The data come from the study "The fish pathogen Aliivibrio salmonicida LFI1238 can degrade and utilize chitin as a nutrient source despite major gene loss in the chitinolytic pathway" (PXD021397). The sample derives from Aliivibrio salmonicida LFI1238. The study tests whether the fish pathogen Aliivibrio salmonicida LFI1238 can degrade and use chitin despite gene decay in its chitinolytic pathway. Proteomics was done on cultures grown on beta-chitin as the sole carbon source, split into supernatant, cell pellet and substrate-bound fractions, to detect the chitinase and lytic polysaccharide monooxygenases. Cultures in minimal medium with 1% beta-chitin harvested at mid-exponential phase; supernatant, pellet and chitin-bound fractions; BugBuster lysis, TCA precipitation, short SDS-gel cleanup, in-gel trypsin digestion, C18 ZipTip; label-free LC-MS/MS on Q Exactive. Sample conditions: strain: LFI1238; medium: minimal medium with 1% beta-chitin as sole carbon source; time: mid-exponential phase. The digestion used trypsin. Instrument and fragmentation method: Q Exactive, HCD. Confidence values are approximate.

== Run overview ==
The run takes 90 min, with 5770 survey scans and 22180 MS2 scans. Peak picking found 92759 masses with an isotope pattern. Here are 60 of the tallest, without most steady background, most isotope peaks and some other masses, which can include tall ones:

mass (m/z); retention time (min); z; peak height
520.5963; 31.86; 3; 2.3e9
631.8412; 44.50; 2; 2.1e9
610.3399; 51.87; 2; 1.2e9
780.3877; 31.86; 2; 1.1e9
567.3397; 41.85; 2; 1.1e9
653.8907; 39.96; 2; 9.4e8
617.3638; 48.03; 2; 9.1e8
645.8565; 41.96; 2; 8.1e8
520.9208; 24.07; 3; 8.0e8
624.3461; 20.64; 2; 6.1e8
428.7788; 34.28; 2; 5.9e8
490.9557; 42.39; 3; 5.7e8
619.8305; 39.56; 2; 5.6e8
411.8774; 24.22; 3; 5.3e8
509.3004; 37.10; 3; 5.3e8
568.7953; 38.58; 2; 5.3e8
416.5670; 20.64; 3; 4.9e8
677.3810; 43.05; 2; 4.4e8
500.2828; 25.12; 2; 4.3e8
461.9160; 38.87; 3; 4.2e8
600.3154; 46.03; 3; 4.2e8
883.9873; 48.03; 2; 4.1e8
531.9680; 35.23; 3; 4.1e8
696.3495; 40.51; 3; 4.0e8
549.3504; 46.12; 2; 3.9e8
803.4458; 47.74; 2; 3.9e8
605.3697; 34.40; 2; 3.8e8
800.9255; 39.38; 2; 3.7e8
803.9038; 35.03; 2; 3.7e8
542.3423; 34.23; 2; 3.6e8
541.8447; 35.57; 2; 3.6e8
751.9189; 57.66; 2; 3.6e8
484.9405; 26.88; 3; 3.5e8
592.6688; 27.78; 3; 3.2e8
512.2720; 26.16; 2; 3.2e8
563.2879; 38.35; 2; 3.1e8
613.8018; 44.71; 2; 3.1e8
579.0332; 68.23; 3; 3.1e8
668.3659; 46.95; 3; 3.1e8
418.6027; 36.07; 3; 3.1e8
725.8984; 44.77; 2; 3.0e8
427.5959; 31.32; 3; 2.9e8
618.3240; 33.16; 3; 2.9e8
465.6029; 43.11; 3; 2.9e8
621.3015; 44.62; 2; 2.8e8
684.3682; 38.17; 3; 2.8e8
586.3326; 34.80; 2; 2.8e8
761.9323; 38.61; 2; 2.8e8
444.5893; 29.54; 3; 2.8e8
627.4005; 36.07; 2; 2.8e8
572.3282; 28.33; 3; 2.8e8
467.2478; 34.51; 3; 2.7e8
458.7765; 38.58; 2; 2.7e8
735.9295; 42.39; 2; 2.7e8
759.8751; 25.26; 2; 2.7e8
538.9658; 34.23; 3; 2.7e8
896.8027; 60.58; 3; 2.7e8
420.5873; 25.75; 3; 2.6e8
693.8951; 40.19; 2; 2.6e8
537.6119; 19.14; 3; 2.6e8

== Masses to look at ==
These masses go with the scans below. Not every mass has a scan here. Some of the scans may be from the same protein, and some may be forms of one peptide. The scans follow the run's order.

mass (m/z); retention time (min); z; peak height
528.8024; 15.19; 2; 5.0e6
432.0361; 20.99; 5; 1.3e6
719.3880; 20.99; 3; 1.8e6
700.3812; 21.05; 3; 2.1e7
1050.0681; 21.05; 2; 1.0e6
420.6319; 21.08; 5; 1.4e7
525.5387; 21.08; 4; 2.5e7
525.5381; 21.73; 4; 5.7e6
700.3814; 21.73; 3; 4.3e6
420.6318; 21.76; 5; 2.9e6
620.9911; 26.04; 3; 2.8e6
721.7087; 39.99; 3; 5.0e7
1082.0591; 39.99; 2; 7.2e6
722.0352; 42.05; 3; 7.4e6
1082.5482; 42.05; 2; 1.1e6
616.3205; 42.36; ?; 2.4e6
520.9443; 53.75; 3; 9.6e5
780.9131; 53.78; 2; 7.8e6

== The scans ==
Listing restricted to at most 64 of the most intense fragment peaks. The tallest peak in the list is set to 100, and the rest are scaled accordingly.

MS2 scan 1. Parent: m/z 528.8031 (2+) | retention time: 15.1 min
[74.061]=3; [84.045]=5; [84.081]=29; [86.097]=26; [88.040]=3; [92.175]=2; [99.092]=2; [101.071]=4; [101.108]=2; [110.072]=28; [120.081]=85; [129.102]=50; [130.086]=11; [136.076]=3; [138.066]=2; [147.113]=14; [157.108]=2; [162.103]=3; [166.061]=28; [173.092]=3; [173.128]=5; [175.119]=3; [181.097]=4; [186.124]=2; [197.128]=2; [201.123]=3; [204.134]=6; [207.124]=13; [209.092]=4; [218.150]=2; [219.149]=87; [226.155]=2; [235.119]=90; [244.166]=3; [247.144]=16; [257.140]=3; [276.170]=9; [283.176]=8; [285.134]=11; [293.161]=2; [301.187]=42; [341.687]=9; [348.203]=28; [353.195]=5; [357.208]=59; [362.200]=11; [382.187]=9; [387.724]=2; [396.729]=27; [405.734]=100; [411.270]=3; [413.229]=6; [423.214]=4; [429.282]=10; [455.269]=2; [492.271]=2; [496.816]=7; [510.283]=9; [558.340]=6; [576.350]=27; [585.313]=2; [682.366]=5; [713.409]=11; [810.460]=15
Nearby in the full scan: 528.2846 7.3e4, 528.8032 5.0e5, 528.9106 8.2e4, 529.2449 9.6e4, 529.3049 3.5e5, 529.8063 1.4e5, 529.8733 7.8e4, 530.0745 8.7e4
Suggested sequence: FVPHFKPGK, probability 99%
Source protein: Integration host factor subunit beta (ihfB, B6EIY1)
Annotation:
147.113  y(1)
204.134  y(2)
301.187  y(3)
429.282  y(4)
576.350  y(5)
713.409  y(6)
357.208  y(6)++
810.460  y(7)
405.734  y(7)++
455.269  y(8)++
247.144  b(2)
129.102  y(1)-H2O
130.086  y(1)-NH3
186.124  y(2)-H2O
283.176  y(3)-H2O
411.270  y(4)-H2O
219.149  a(2)
197.128  VP internal
207.124  PH-CO internal
226.155  KP internal
235.119  PH internal
257.140  HF-CO internal
276.170  FK internal
285.134  HF internal
382.187  PHF internal
413.229  HFK internal
510.283  PHFK internal
84.081  imm. K-NH3
101.108  imm. K
110.072  imm. H
120.081  imm. F

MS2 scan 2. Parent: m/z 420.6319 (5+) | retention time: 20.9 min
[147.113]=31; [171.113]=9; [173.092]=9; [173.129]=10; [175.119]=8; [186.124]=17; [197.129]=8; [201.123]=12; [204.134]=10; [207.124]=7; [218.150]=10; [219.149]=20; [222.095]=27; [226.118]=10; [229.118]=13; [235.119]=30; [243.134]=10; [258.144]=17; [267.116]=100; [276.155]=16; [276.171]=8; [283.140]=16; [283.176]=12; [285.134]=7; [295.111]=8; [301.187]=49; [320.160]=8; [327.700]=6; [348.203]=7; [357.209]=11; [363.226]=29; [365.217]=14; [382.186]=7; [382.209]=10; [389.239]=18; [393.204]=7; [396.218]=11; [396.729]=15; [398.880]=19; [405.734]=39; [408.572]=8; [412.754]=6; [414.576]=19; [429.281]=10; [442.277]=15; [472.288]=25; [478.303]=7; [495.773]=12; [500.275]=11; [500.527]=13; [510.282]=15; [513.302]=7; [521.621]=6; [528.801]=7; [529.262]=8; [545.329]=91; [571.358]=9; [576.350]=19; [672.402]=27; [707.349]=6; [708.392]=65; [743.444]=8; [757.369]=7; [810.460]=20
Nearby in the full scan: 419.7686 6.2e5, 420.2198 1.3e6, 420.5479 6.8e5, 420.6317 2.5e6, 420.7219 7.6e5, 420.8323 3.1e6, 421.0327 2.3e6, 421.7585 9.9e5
Against scan 1, this peptide measures about 1042.53 Da heavier. The peaks in common include that scan's y(1), y(2), y(3), y(4), y(5), y(6)++, y(7) and y(7)++.
Suggested sequence: TGDKVELDGKFVPHFKPGK, probability 99%
Source protein: Integration host factor subunit beta (ihfB, B6EIY1)
Annotation:
147.113  y(1)
204.134  y(2)
301.187  y(3)
429.281  y(4)
576.350  y(5)
357.209  y(6)++
810.460  y(7)
405.734  y(7)++
528.801  y(9)++
414.576  y(11)+++
186.124  y(2)-H2O
283.176  y(3)-H2O

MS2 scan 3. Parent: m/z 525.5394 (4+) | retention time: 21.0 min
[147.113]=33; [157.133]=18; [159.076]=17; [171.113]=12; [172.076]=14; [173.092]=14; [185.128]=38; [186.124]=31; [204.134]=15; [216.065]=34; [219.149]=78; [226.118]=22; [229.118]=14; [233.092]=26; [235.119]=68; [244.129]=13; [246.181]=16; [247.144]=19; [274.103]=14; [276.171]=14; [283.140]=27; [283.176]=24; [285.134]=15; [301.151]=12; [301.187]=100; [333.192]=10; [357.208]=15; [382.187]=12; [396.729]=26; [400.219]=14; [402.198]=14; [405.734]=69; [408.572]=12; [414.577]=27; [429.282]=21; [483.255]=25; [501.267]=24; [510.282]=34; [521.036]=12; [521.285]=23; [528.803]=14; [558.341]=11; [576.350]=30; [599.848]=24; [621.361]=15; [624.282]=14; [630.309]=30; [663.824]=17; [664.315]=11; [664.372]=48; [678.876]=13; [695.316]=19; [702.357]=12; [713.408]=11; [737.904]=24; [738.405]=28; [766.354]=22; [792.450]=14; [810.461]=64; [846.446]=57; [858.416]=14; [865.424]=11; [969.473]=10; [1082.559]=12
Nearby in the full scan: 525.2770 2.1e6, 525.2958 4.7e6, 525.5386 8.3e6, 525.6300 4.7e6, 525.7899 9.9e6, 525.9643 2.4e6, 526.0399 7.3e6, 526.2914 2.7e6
Same neutral mass as scan 2, in a different charge state and at about the same time. Shared peaks include scan 2's y(3), y(4), y(5), y(6)++, y(7), y(7)++, y(9)++ and y(11)+++.
Suggested sequence: TGDKVELDGKFVPHFKPGK, probability 99%
Source protein: Integration host factor subunit beta (ihfB, B6EIY1)
Annotation:
147.113  y(1)
204.134  y(2)
301.187  y(3)
429.282  y(4)
576.350  y(5)
713.408  y(6)
357.208  y(6)++
810.461  y(7)
405.734  y(7)++
528.803  y(9)++
621.361  y(11)++
414.577  y(11)+++
678.876  y(12)++
159.076  b(2)
274.103  b(3)
402.198  b(4)
501.267  b(5)
630.309  b(6)
858.416  b(8)
186.124  y(2)-H2O
283.176  y(3)-H2O
483.255  b(5)-H2O
521.036  parent-H2O++++
521.285  parent-NH3++++
301.151  GDK internal
333.192  GKF internal
382.187  PHF internal
400.219  GDKV internal
510.282  PHFK internal

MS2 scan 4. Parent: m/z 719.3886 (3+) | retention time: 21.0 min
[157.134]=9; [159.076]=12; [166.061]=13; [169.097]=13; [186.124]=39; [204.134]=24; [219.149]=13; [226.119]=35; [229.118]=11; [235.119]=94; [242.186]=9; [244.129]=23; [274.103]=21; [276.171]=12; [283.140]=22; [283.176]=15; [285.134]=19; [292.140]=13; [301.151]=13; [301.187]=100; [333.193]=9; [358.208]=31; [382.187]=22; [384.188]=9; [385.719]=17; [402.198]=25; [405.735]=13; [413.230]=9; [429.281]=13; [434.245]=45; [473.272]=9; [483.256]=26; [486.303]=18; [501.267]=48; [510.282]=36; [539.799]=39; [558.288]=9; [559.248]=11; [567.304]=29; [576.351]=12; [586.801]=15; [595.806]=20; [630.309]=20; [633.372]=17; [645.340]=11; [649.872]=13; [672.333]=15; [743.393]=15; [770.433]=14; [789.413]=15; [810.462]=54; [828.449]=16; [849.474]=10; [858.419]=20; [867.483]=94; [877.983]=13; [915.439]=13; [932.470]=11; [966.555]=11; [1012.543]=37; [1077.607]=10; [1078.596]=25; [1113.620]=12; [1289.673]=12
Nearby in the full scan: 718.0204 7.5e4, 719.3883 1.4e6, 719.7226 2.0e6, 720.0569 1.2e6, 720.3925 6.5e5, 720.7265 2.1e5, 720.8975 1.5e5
Suggested sequence: TGDKVELDGKFVPHFK[Carbamidomethyl]PGK, probability 35%; or TGDKVELDGKFVPH[Carbamidomethyl]FKPGK, probability 25%; or TGDKVELDGKFVPHFKPGK[Carbamidomethyl], probability 10%
Source protein: Integration host factor subunit beta (ihfB, B6EIY1), if the peptide is right
Annotation for the first candidate:
204.134  y(2)
301.187  y(3)
486.303  y(4)
633.372  y(5)
770.433  y(6)
385.719  y(6)++
867.483  y(7)
434.245  y(7)++
966.555  y(8)
1113.620  y(9)
649.872  y(11)++
828.449  y(14)++
877.983  y(15)++
159.076  b(2)
274.103  b(3)
402.198  b(4)
501.267  b(5)
630.309  b(6)
743.393  b(7)
858.419  b(8)
915.439  b(9)
595.806  b(11)++
1289.673  b(12)
645.340  b(12)++
186.124  y(2)-H2O
283.176  y(3)-H2O
384.188  b(4)-H2O
483.256  b(5)-H2O
586.801  b(11)-H2O++
473.272  a(5)
229.118  VE internal
235.119  PH internal
244.129  DK internal
276.171  KF internal
285.134  HF internal
301.151  GDK internal
333.193  FK[Carbamidomethyl] internal
382.187  PHF internal
567.304  PHFK[Carbamidomethyl] internal

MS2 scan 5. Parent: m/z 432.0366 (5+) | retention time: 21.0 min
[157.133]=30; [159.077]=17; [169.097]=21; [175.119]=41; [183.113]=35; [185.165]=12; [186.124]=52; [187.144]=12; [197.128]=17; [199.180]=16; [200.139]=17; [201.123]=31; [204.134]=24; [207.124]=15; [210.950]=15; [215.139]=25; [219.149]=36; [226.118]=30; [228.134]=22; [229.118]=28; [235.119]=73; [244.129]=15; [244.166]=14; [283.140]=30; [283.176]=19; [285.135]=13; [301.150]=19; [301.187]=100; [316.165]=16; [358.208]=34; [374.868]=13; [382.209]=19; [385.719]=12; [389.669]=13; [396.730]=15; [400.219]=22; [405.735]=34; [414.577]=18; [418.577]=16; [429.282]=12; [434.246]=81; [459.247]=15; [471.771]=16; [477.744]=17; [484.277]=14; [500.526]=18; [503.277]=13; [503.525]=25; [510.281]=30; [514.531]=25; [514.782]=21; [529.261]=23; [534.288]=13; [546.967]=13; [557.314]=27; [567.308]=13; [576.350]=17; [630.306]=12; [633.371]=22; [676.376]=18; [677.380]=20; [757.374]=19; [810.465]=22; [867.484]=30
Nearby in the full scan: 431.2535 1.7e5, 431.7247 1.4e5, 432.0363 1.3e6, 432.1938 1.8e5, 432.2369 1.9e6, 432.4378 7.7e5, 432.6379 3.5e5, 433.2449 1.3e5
Compared with scan 3, the neutral mass is about 57.02 Da heavier. Shared peaks include that scan's b(2), b(6), y(2), y(3), y(4) and y(5). Shifted by that mass, divided by the ion's charge: scan 3's y(6)++ to 385.719, y(7) to 867.484, y(7)++ to 434.246, y(9)++ to 557.314.
Suggested sequence: TGDKVELDGKFVPH[Carbamidomethyl]FKPGK, probability 60%; or TGDKVELDGKFVPHFK[Carbamidomethyl]PGK, probability 10%
Source protein: Integration host factor subunit beta (ihfB, B6EIY1), if the peptide is right
Annotation for the first candidate:
204.134  y(2)
301.187  y(3)
429.282  y(4)
576.350  y(5)
385.719  y(6)++
867.484  y(7)
434.246  y(7)++
557.314  y(9)++
414.577  y(10)+++
159.077  b(2)
630.306  b(6)
186.124  y(2)-H2O
283.176  y(3)-H2O
301.150  GDK internal
400.219  GDKV internal
567.308  PH[Carbamidomethyl]FK internal

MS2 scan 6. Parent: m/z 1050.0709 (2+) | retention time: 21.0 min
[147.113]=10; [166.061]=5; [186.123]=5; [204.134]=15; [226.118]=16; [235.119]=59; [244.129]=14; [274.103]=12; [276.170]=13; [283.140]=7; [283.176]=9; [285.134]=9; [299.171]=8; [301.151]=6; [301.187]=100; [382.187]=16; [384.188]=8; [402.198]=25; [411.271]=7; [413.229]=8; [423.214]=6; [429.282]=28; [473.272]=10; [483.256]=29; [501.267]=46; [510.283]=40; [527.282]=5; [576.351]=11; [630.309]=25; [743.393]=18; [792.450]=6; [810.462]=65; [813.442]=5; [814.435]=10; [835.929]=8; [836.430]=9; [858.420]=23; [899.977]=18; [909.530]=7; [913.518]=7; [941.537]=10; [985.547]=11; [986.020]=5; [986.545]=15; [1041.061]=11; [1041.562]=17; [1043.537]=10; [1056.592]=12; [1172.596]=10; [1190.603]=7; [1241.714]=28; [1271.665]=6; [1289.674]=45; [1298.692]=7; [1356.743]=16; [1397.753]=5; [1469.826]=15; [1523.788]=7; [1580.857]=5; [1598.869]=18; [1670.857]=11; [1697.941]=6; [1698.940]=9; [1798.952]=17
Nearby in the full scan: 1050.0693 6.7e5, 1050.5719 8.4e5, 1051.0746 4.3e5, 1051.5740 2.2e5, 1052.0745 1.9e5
Same neutral mass as scan 3, at another charge and at about the same time. The peaks in common include scan 3's b(6), b(8), y(1), y(2), y(3), y(4), y(5) and y(7).
Suggested sequence: TGDKVELDGKFVPHFKPGK, probability 99%
Source protein: Integration host factor subunit beta (ihfB, B6EIY1)
Annotation:
147.113  y(1)
204.134  y(2)
301.187  y(3)
429.282  y(4)
576.351  y(5)
810.462  y(7)
909.530  y(8)
1056.592  y(9)
1241.714  y(11)
1356.743  y(12)
1469.826  y(13)
1598.869  y(14)
1697.941  y(15)
913.518  y(16)++
274.103  b(3)
402.198  b(4)
501.267  b(5)
630.309  b(6)
743.393  b(7)
858.420  b(8)
1043.537  b(10)
1190.603  b(11)
1289.674  b(12)
1523.788  b(14)
1670.857  b(15)
835.929  b(15)++
1798.952  b(16)
899.977  b(16)++
186.123  y(2)-H2O
283.176  y(3)-H2O
411.271  y(4)-H2O
1580.857  y(14)-H2O
384.188  b(4)-H2O
483.256  b(5)-H2O
1172.596  b(11)-H2O
1271.665  b(12)-H2O
473.272  a(5)
1041.061  parent-H2O++
1041.562  parent-NH3++
235.119  PH internal
244.129  DK internal
276.170  KF internal
285.134  HF internal
301.151  GDK internal
382.187  PHF internal
413.229  HFK internal
510.283  PHFK internal
836.430  b(15)++ 13C
1698.940  y(15) 13C

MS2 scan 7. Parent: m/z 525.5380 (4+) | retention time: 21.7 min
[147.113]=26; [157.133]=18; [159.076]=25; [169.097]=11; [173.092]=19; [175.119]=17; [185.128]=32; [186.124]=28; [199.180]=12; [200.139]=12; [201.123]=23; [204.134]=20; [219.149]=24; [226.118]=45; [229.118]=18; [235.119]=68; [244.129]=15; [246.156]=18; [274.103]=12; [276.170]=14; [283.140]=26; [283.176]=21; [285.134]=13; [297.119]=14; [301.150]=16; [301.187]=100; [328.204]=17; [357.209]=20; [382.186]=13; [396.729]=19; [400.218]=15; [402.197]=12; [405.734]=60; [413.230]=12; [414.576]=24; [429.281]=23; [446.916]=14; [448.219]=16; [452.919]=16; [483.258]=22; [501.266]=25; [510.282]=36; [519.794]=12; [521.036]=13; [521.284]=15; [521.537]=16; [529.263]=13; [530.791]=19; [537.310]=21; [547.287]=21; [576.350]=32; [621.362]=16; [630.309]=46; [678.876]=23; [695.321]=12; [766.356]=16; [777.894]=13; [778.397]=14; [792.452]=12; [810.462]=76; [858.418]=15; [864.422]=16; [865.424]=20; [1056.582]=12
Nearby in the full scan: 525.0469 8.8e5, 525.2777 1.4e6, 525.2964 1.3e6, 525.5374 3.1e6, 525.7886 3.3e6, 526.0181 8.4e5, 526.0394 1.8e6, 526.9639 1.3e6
Same neutral mass as scan 2, in a different charge state. The peaks in common include scan 2's y(2), y(3), y(4), y(5), y(6)++, y(7), y(7)++ and y(11)+++.
Suggested sequence: TGDKVELDGKFVPHFKPGK, probability 99%
Source protein: Integration host factor subunit beta (ihfB, B6EIY1)
Annotation:
147.113  y(1)
204.134  y(2)
301.187  y(3)
429.281  y(4)
576.350  y(5)
357.209  y(6)++
810.462  y(7)
405.734  y(7)++
621.362  y(11)++
414.576  y(11)+++
678.876  y(12)++
452.919  y(12)+++
159.076  b(2)
274.103  b(3)
402.197  b(4)
501.266  b(5)
630.309  b(6)
858.418  b(8)
186.124  y(2)-H2O
283.176  y(3)-H2O
483.258  b(5)-H2O
521.036  parent-H2O++++
521.284  parent-NH3++++
201.123  VE-CO internal
229.118  VE internal
235.119  PH internal
244.129  DK internal
276.170  KF internal
285.134  HF internal
301.150  GDK internal
382.186  PHF internal
400.218  GDKV internal
413.230  HFK internal
448.219  DGKF internal
510.282  PHFK internal
521.537  parent-NH3++++ 13C

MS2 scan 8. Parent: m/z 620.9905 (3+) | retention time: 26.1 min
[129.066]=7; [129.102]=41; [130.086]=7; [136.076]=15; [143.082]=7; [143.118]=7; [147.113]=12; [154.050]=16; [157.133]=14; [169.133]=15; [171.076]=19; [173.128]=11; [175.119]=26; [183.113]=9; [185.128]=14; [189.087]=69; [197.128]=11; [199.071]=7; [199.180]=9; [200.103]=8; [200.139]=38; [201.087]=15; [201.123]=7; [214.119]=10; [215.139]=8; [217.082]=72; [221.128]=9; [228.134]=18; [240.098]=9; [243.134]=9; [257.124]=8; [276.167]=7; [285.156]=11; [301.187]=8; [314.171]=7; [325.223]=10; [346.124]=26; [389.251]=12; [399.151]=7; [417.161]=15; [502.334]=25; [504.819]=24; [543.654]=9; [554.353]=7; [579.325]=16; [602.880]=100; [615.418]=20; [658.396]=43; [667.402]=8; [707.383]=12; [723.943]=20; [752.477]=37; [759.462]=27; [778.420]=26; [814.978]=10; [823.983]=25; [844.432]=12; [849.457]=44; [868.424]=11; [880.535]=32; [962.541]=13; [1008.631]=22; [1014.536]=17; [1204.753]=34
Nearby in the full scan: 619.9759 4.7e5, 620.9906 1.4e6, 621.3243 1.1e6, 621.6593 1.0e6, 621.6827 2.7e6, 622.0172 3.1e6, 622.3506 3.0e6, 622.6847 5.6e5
Suggested sequence: VNTEAQQQIAAQYQIR, probability 90%
Source protein: Thioredoxin (trxC, B6ENN6)
Annotation:
175.119  y(1)
579.325  y(4)
707.383  y(5)
778.420  y(6)
849.457  y(7)
962.541  y(8)
214.119  b(2)
136.076  imm. Y
Likely interfering peptide: SEEALEPVKQHLLLTR (3+), giving b(2) 217.082, y(2) 276.167, b(3) 346.124, y(3) 389.251, b(4) 417.161, y(4) 502.334, y(5) 615.418, y(6) 752.477, y(7) 880.535, y(8) 1008.631, y(10) 1204.753

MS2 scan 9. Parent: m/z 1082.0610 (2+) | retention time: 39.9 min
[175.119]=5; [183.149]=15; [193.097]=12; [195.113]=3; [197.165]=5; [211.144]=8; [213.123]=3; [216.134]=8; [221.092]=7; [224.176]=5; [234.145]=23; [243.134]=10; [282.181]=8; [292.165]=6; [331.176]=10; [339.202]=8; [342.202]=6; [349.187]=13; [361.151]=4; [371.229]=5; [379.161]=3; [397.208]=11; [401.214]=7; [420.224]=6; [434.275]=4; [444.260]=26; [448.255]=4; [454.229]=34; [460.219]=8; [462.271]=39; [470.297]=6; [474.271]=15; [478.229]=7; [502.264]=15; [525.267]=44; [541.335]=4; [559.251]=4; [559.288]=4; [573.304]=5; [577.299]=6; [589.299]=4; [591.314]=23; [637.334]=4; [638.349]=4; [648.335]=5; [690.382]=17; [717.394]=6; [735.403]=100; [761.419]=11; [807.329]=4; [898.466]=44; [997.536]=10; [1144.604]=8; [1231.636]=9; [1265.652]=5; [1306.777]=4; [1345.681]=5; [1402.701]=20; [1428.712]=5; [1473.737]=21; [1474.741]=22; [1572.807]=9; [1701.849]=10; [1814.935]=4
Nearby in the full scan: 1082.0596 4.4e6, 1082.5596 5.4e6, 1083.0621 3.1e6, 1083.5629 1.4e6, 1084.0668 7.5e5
Suggested sequence: GYKIEVAGNSFVYPIAGYSK, probability 99%
Source protein: Lipoprotein (metQ, B6EHZ4)
Annotation:
234.145  y(2)
397.208  y(3)
454.229  y(4)
525.267  y(5)
638.349  y(6)
735.403  y(7)
898.466  y(8)
997.536  y(9)
1144.604  y(10)
1231.636  y(11)
1345.681  y(12)
1402.701  y(13)
1473.737  y(14)
1572.807  y(15)
1701.849  y(16)
1814.935  y(17)
221.092  b(2)
349.187  b(3)
462.271  b(4)
591.314  b(5)
690.382  b(6)
761.419  b(7)
1265.652  b(12)
1428.712  b(13)
216.134  y(2)-H2O
717.394  y(7)-H2O
331.176  b(3)-H2O
444.260  b(4)-H2O
573.304  b(5)-H2O
193.097  a(2)
434.275  a(4)
183.149  PI-CO internal
211.144  PI internal
243.134  IE internal
282.181  PIA internal
292.165  YK internal
339.202  PIAG internal
342.202  IEV internal
371.229  KIE internal
379.161  AGYS internal
470.297  KIEV internal
502.264  PIAGY internal
589.299  PIAGYS internal
1474.741  y(14) 13C

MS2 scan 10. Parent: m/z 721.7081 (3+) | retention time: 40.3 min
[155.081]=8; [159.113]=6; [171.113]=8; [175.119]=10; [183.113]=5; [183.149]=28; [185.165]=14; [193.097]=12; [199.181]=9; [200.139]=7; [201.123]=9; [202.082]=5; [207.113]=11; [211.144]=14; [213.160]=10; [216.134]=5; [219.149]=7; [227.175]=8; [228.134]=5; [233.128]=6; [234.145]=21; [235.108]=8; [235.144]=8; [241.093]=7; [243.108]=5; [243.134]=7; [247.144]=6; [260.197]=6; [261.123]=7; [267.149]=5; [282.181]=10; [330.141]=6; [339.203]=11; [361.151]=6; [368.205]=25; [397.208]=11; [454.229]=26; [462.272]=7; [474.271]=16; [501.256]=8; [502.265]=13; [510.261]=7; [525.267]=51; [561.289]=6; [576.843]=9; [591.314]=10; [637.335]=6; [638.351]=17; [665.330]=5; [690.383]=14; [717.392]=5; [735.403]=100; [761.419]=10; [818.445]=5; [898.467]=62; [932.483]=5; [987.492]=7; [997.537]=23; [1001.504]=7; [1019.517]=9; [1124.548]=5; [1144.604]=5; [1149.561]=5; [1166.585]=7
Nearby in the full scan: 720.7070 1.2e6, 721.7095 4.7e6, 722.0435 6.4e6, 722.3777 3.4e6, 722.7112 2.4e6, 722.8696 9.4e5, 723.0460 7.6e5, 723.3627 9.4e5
The same neutral mass as scan 9, in a different charge state and at about the same time. Recurring here: scan 9's y(3), y(4), y(5), y(6), y(7), y(8), y(9) and y(10).
Suggested sequence: GYKIEVAGNSFVYPIAGYSK, probability 99%
Source protein: Lipoprotein (metQ, B6EHZ4)
Annotation:
234.145  y(2)
397.208  y(3)
454.229  y(4)
525.267  y(5)
638.351  y(6)
735.403  y(7)
368.205  y(7)++
898.467  y(8)
997.537  y(9)
1144.604  y(10)
462.272  b(4)
591.314  b(5)
690.383  b(6)
761.419  b(7)
818.445  b(8)
932.483  b(9)
1019.517  b(10)
510.261  b(10)++
1166.585  b(11)
216.134  y(2)-H2O
717.392  y(7)-H2O
1001.504  b(10)-H2O
501.256  b(10)-H2O++
1149.561  b(11)-NH3
193.097  a(2)
171.113  VA internal
183.149  PI-CO internal
202.082  NS internal
207.113  SF-CO internal
211.144  PI internal
219.149  FV-CO internal
228.134  VAG internal
233.128  YP-CO internal
235.108  SF internal
243.108  AGN internal
243.134  IE internal
247.144  FV internal
261.123  YP internal
282.181  PIA internal
330.141  AGNS internal
339.203  PIAG internal
502.265  PIAGY internal

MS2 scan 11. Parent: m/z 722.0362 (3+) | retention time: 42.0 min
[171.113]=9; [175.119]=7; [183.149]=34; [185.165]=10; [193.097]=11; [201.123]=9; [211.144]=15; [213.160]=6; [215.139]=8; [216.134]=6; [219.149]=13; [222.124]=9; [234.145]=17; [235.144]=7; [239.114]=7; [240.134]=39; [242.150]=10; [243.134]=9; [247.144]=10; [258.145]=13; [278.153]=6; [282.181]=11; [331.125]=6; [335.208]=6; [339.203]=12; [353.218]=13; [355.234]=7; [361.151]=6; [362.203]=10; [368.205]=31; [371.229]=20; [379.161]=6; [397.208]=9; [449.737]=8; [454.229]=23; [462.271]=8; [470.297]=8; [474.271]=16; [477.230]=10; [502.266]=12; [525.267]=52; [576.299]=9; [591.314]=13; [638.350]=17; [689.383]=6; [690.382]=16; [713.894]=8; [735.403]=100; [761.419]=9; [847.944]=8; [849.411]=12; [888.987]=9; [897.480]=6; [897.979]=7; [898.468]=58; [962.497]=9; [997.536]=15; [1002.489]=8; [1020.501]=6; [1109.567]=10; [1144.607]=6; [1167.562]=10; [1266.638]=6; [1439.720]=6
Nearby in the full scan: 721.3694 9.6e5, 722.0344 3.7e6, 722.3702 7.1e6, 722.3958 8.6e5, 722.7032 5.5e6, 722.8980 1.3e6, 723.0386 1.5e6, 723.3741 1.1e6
Compared with scan 9, this peptide measures about 0.98 Da heavier. Shared peaks include that scan's y(3), y(4), y(5), y(6), y(7), y(8), y(9) and y(10). Moved by the same mass: that scan's b(12) to 1266.638.
Suggested sequence: GYKIEVAGN[Deamidated]SFVYPIAGYSK, probability 95%
Source protein: Lipoprotein (metQ, B6EHZ4)
Annotation:
234.145  y(2)
397.208  y(3)
454.229  y(4)
525.267  y(5)
638.350  y(6)
735.403  y(7)
368.205  y(7)++
898.468  y(8)
449.737  y(8)++
997.536  y(9)
1144.607  y(10)
462.271  b(4)
591.314  b(5)
690.382  b(6)
761.419  b(7)
1020.501  b(10)
1167.562  b(11)
1266.638  b(12)
216.134  y(2)-H2O
1002.489  b(10)-H2O
193.097  a(2)
171.113  VA internal
183.149  PI-CO internal
211.144  PI internal
215.139  IE-CO internal
219.149  FV-CO internal
242.150  IAG internal
243.134  IE internal
247.144  FV internal
282.181  PIA internal
331.125  AGN[Deamidated]S internal
339.203  PIAG internal
353.218  KIE-H2O internal
371.229  KIE internal
379.161  AGYS internal
470.297  KIEV internal
502.266  PIAGY internal

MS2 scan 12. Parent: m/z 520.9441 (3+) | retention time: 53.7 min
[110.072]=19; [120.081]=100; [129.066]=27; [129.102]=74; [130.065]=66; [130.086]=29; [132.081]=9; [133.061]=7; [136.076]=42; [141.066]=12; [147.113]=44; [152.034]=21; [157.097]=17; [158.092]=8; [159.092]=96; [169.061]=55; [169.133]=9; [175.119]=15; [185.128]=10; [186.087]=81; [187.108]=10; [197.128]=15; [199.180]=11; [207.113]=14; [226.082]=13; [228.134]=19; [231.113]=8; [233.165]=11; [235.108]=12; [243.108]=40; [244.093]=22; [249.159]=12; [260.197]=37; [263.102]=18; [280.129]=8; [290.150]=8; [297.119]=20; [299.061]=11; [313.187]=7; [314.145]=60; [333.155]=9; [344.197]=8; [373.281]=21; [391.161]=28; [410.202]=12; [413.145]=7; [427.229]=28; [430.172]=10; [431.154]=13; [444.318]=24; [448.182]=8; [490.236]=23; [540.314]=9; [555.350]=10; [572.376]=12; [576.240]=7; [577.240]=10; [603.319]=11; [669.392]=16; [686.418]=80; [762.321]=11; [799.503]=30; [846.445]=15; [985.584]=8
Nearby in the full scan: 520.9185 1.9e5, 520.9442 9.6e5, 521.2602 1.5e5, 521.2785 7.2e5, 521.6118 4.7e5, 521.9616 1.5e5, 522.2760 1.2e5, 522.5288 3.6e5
Suggested sequence: GQFDQWLNQALLK, probability 99%
Source protein: Thioredoxin (trxC, B6ENN6)
Annotation:
147.113  y(1)
260.197  y(2)
373.281  y(3)
444.318  y(4)
572.376  y(5)
686.418  y(6)
799.503  y(7)
985.584  y(8)
186.087  b(2)
333.155  b(3)
448.182  b(4)
576.240  b(5)
762.321  b(6)
129.102  y(1)-H2O
130.086  y(1)-NH3
555.350  y(5)-NH3
669.392  y(6)-NH3
169.061  b(2)-NH3
430.172  b(4)-H2O
431.154  b(4)-NH3
158.092  a(2)
185.128  AL internal
228.134  LN internal
235.108  FD-CO internal
243.108  NQ internal
244.093  DQ internal
263.102  FD internal
313.187  QAL internal
314.145  NQA internal
391.161  QFD internal
427.229  LNQA internal
577.240  FDQW internal
120.081  imm. F
159.092  imm. W

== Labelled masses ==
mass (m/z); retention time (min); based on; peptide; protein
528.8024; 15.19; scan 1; FVPHFKPGK; ihfB
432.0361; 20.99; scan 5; TGDKVELDGKFVPH[Carbamidomethyl]FKPGK (uncertain); ihfB, if the peptide is right
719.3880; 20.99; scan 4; TGDKVELDGKFVPHFK[Carbamidomethyl]PGK (only a guess); ihfB, if the peptide is right
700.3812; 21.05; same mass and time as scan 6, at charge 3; TGDKVELDGKFVPHFKPGK; ihfB
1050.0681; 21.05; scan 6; TGDKVELDGKFVPHFKPGK; ihfB
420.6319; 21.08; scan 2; TGDKVELDGKFVPHFKPGK; ihfB
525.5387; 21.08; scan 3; TGDKVELDGKFVPHFKPGK; ihfB
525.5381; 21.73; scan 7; TGDKVELDGKFVPHFKPGK; ihfB
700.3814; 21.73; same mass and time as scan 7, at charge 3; TGDKVELDGKFVPHFKPGK; ihfB
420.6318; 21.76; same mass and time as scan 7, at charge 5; TGDKVELDGKFVPHFKPGK; ihfB
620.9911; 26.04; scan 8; VNTEAQQQIAAQYQIR; trxC
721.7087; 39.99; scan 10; GYKIEVAGNSFVYPIAGYSK; metQ
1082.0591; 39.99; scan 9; GYKIEVAGNSFVYPIAGYSK; metQ
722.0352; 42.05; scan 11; GYKIEVAGN[Deamidated]SFVYPIAGYSK; metQ
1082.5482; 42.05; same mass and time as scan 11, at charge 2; GYKIEVAGN[Deamidated]SFVYPIAGYSK; metQ
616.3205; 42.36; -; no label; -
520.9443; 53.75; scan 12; GQFDQWLNQALLK; trxC
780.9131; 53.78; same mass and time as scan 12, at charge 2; GQFDQWLNQALLK; trxC

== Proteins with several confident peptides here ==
- Scans 1, 2, 3, 6 and 7: 2 peptides of Integration host factor subunit beta (ihfB, B6EIY1). These scans cover residues 66-84 of its 93 residues. Scans 4 and 5 may belong here too.
- Scans 8 and 12: 2 peptides of Thioredoxin (trxC, B6ENN6). These scans cover residues 93-108 and 132-144 of its 144 residues.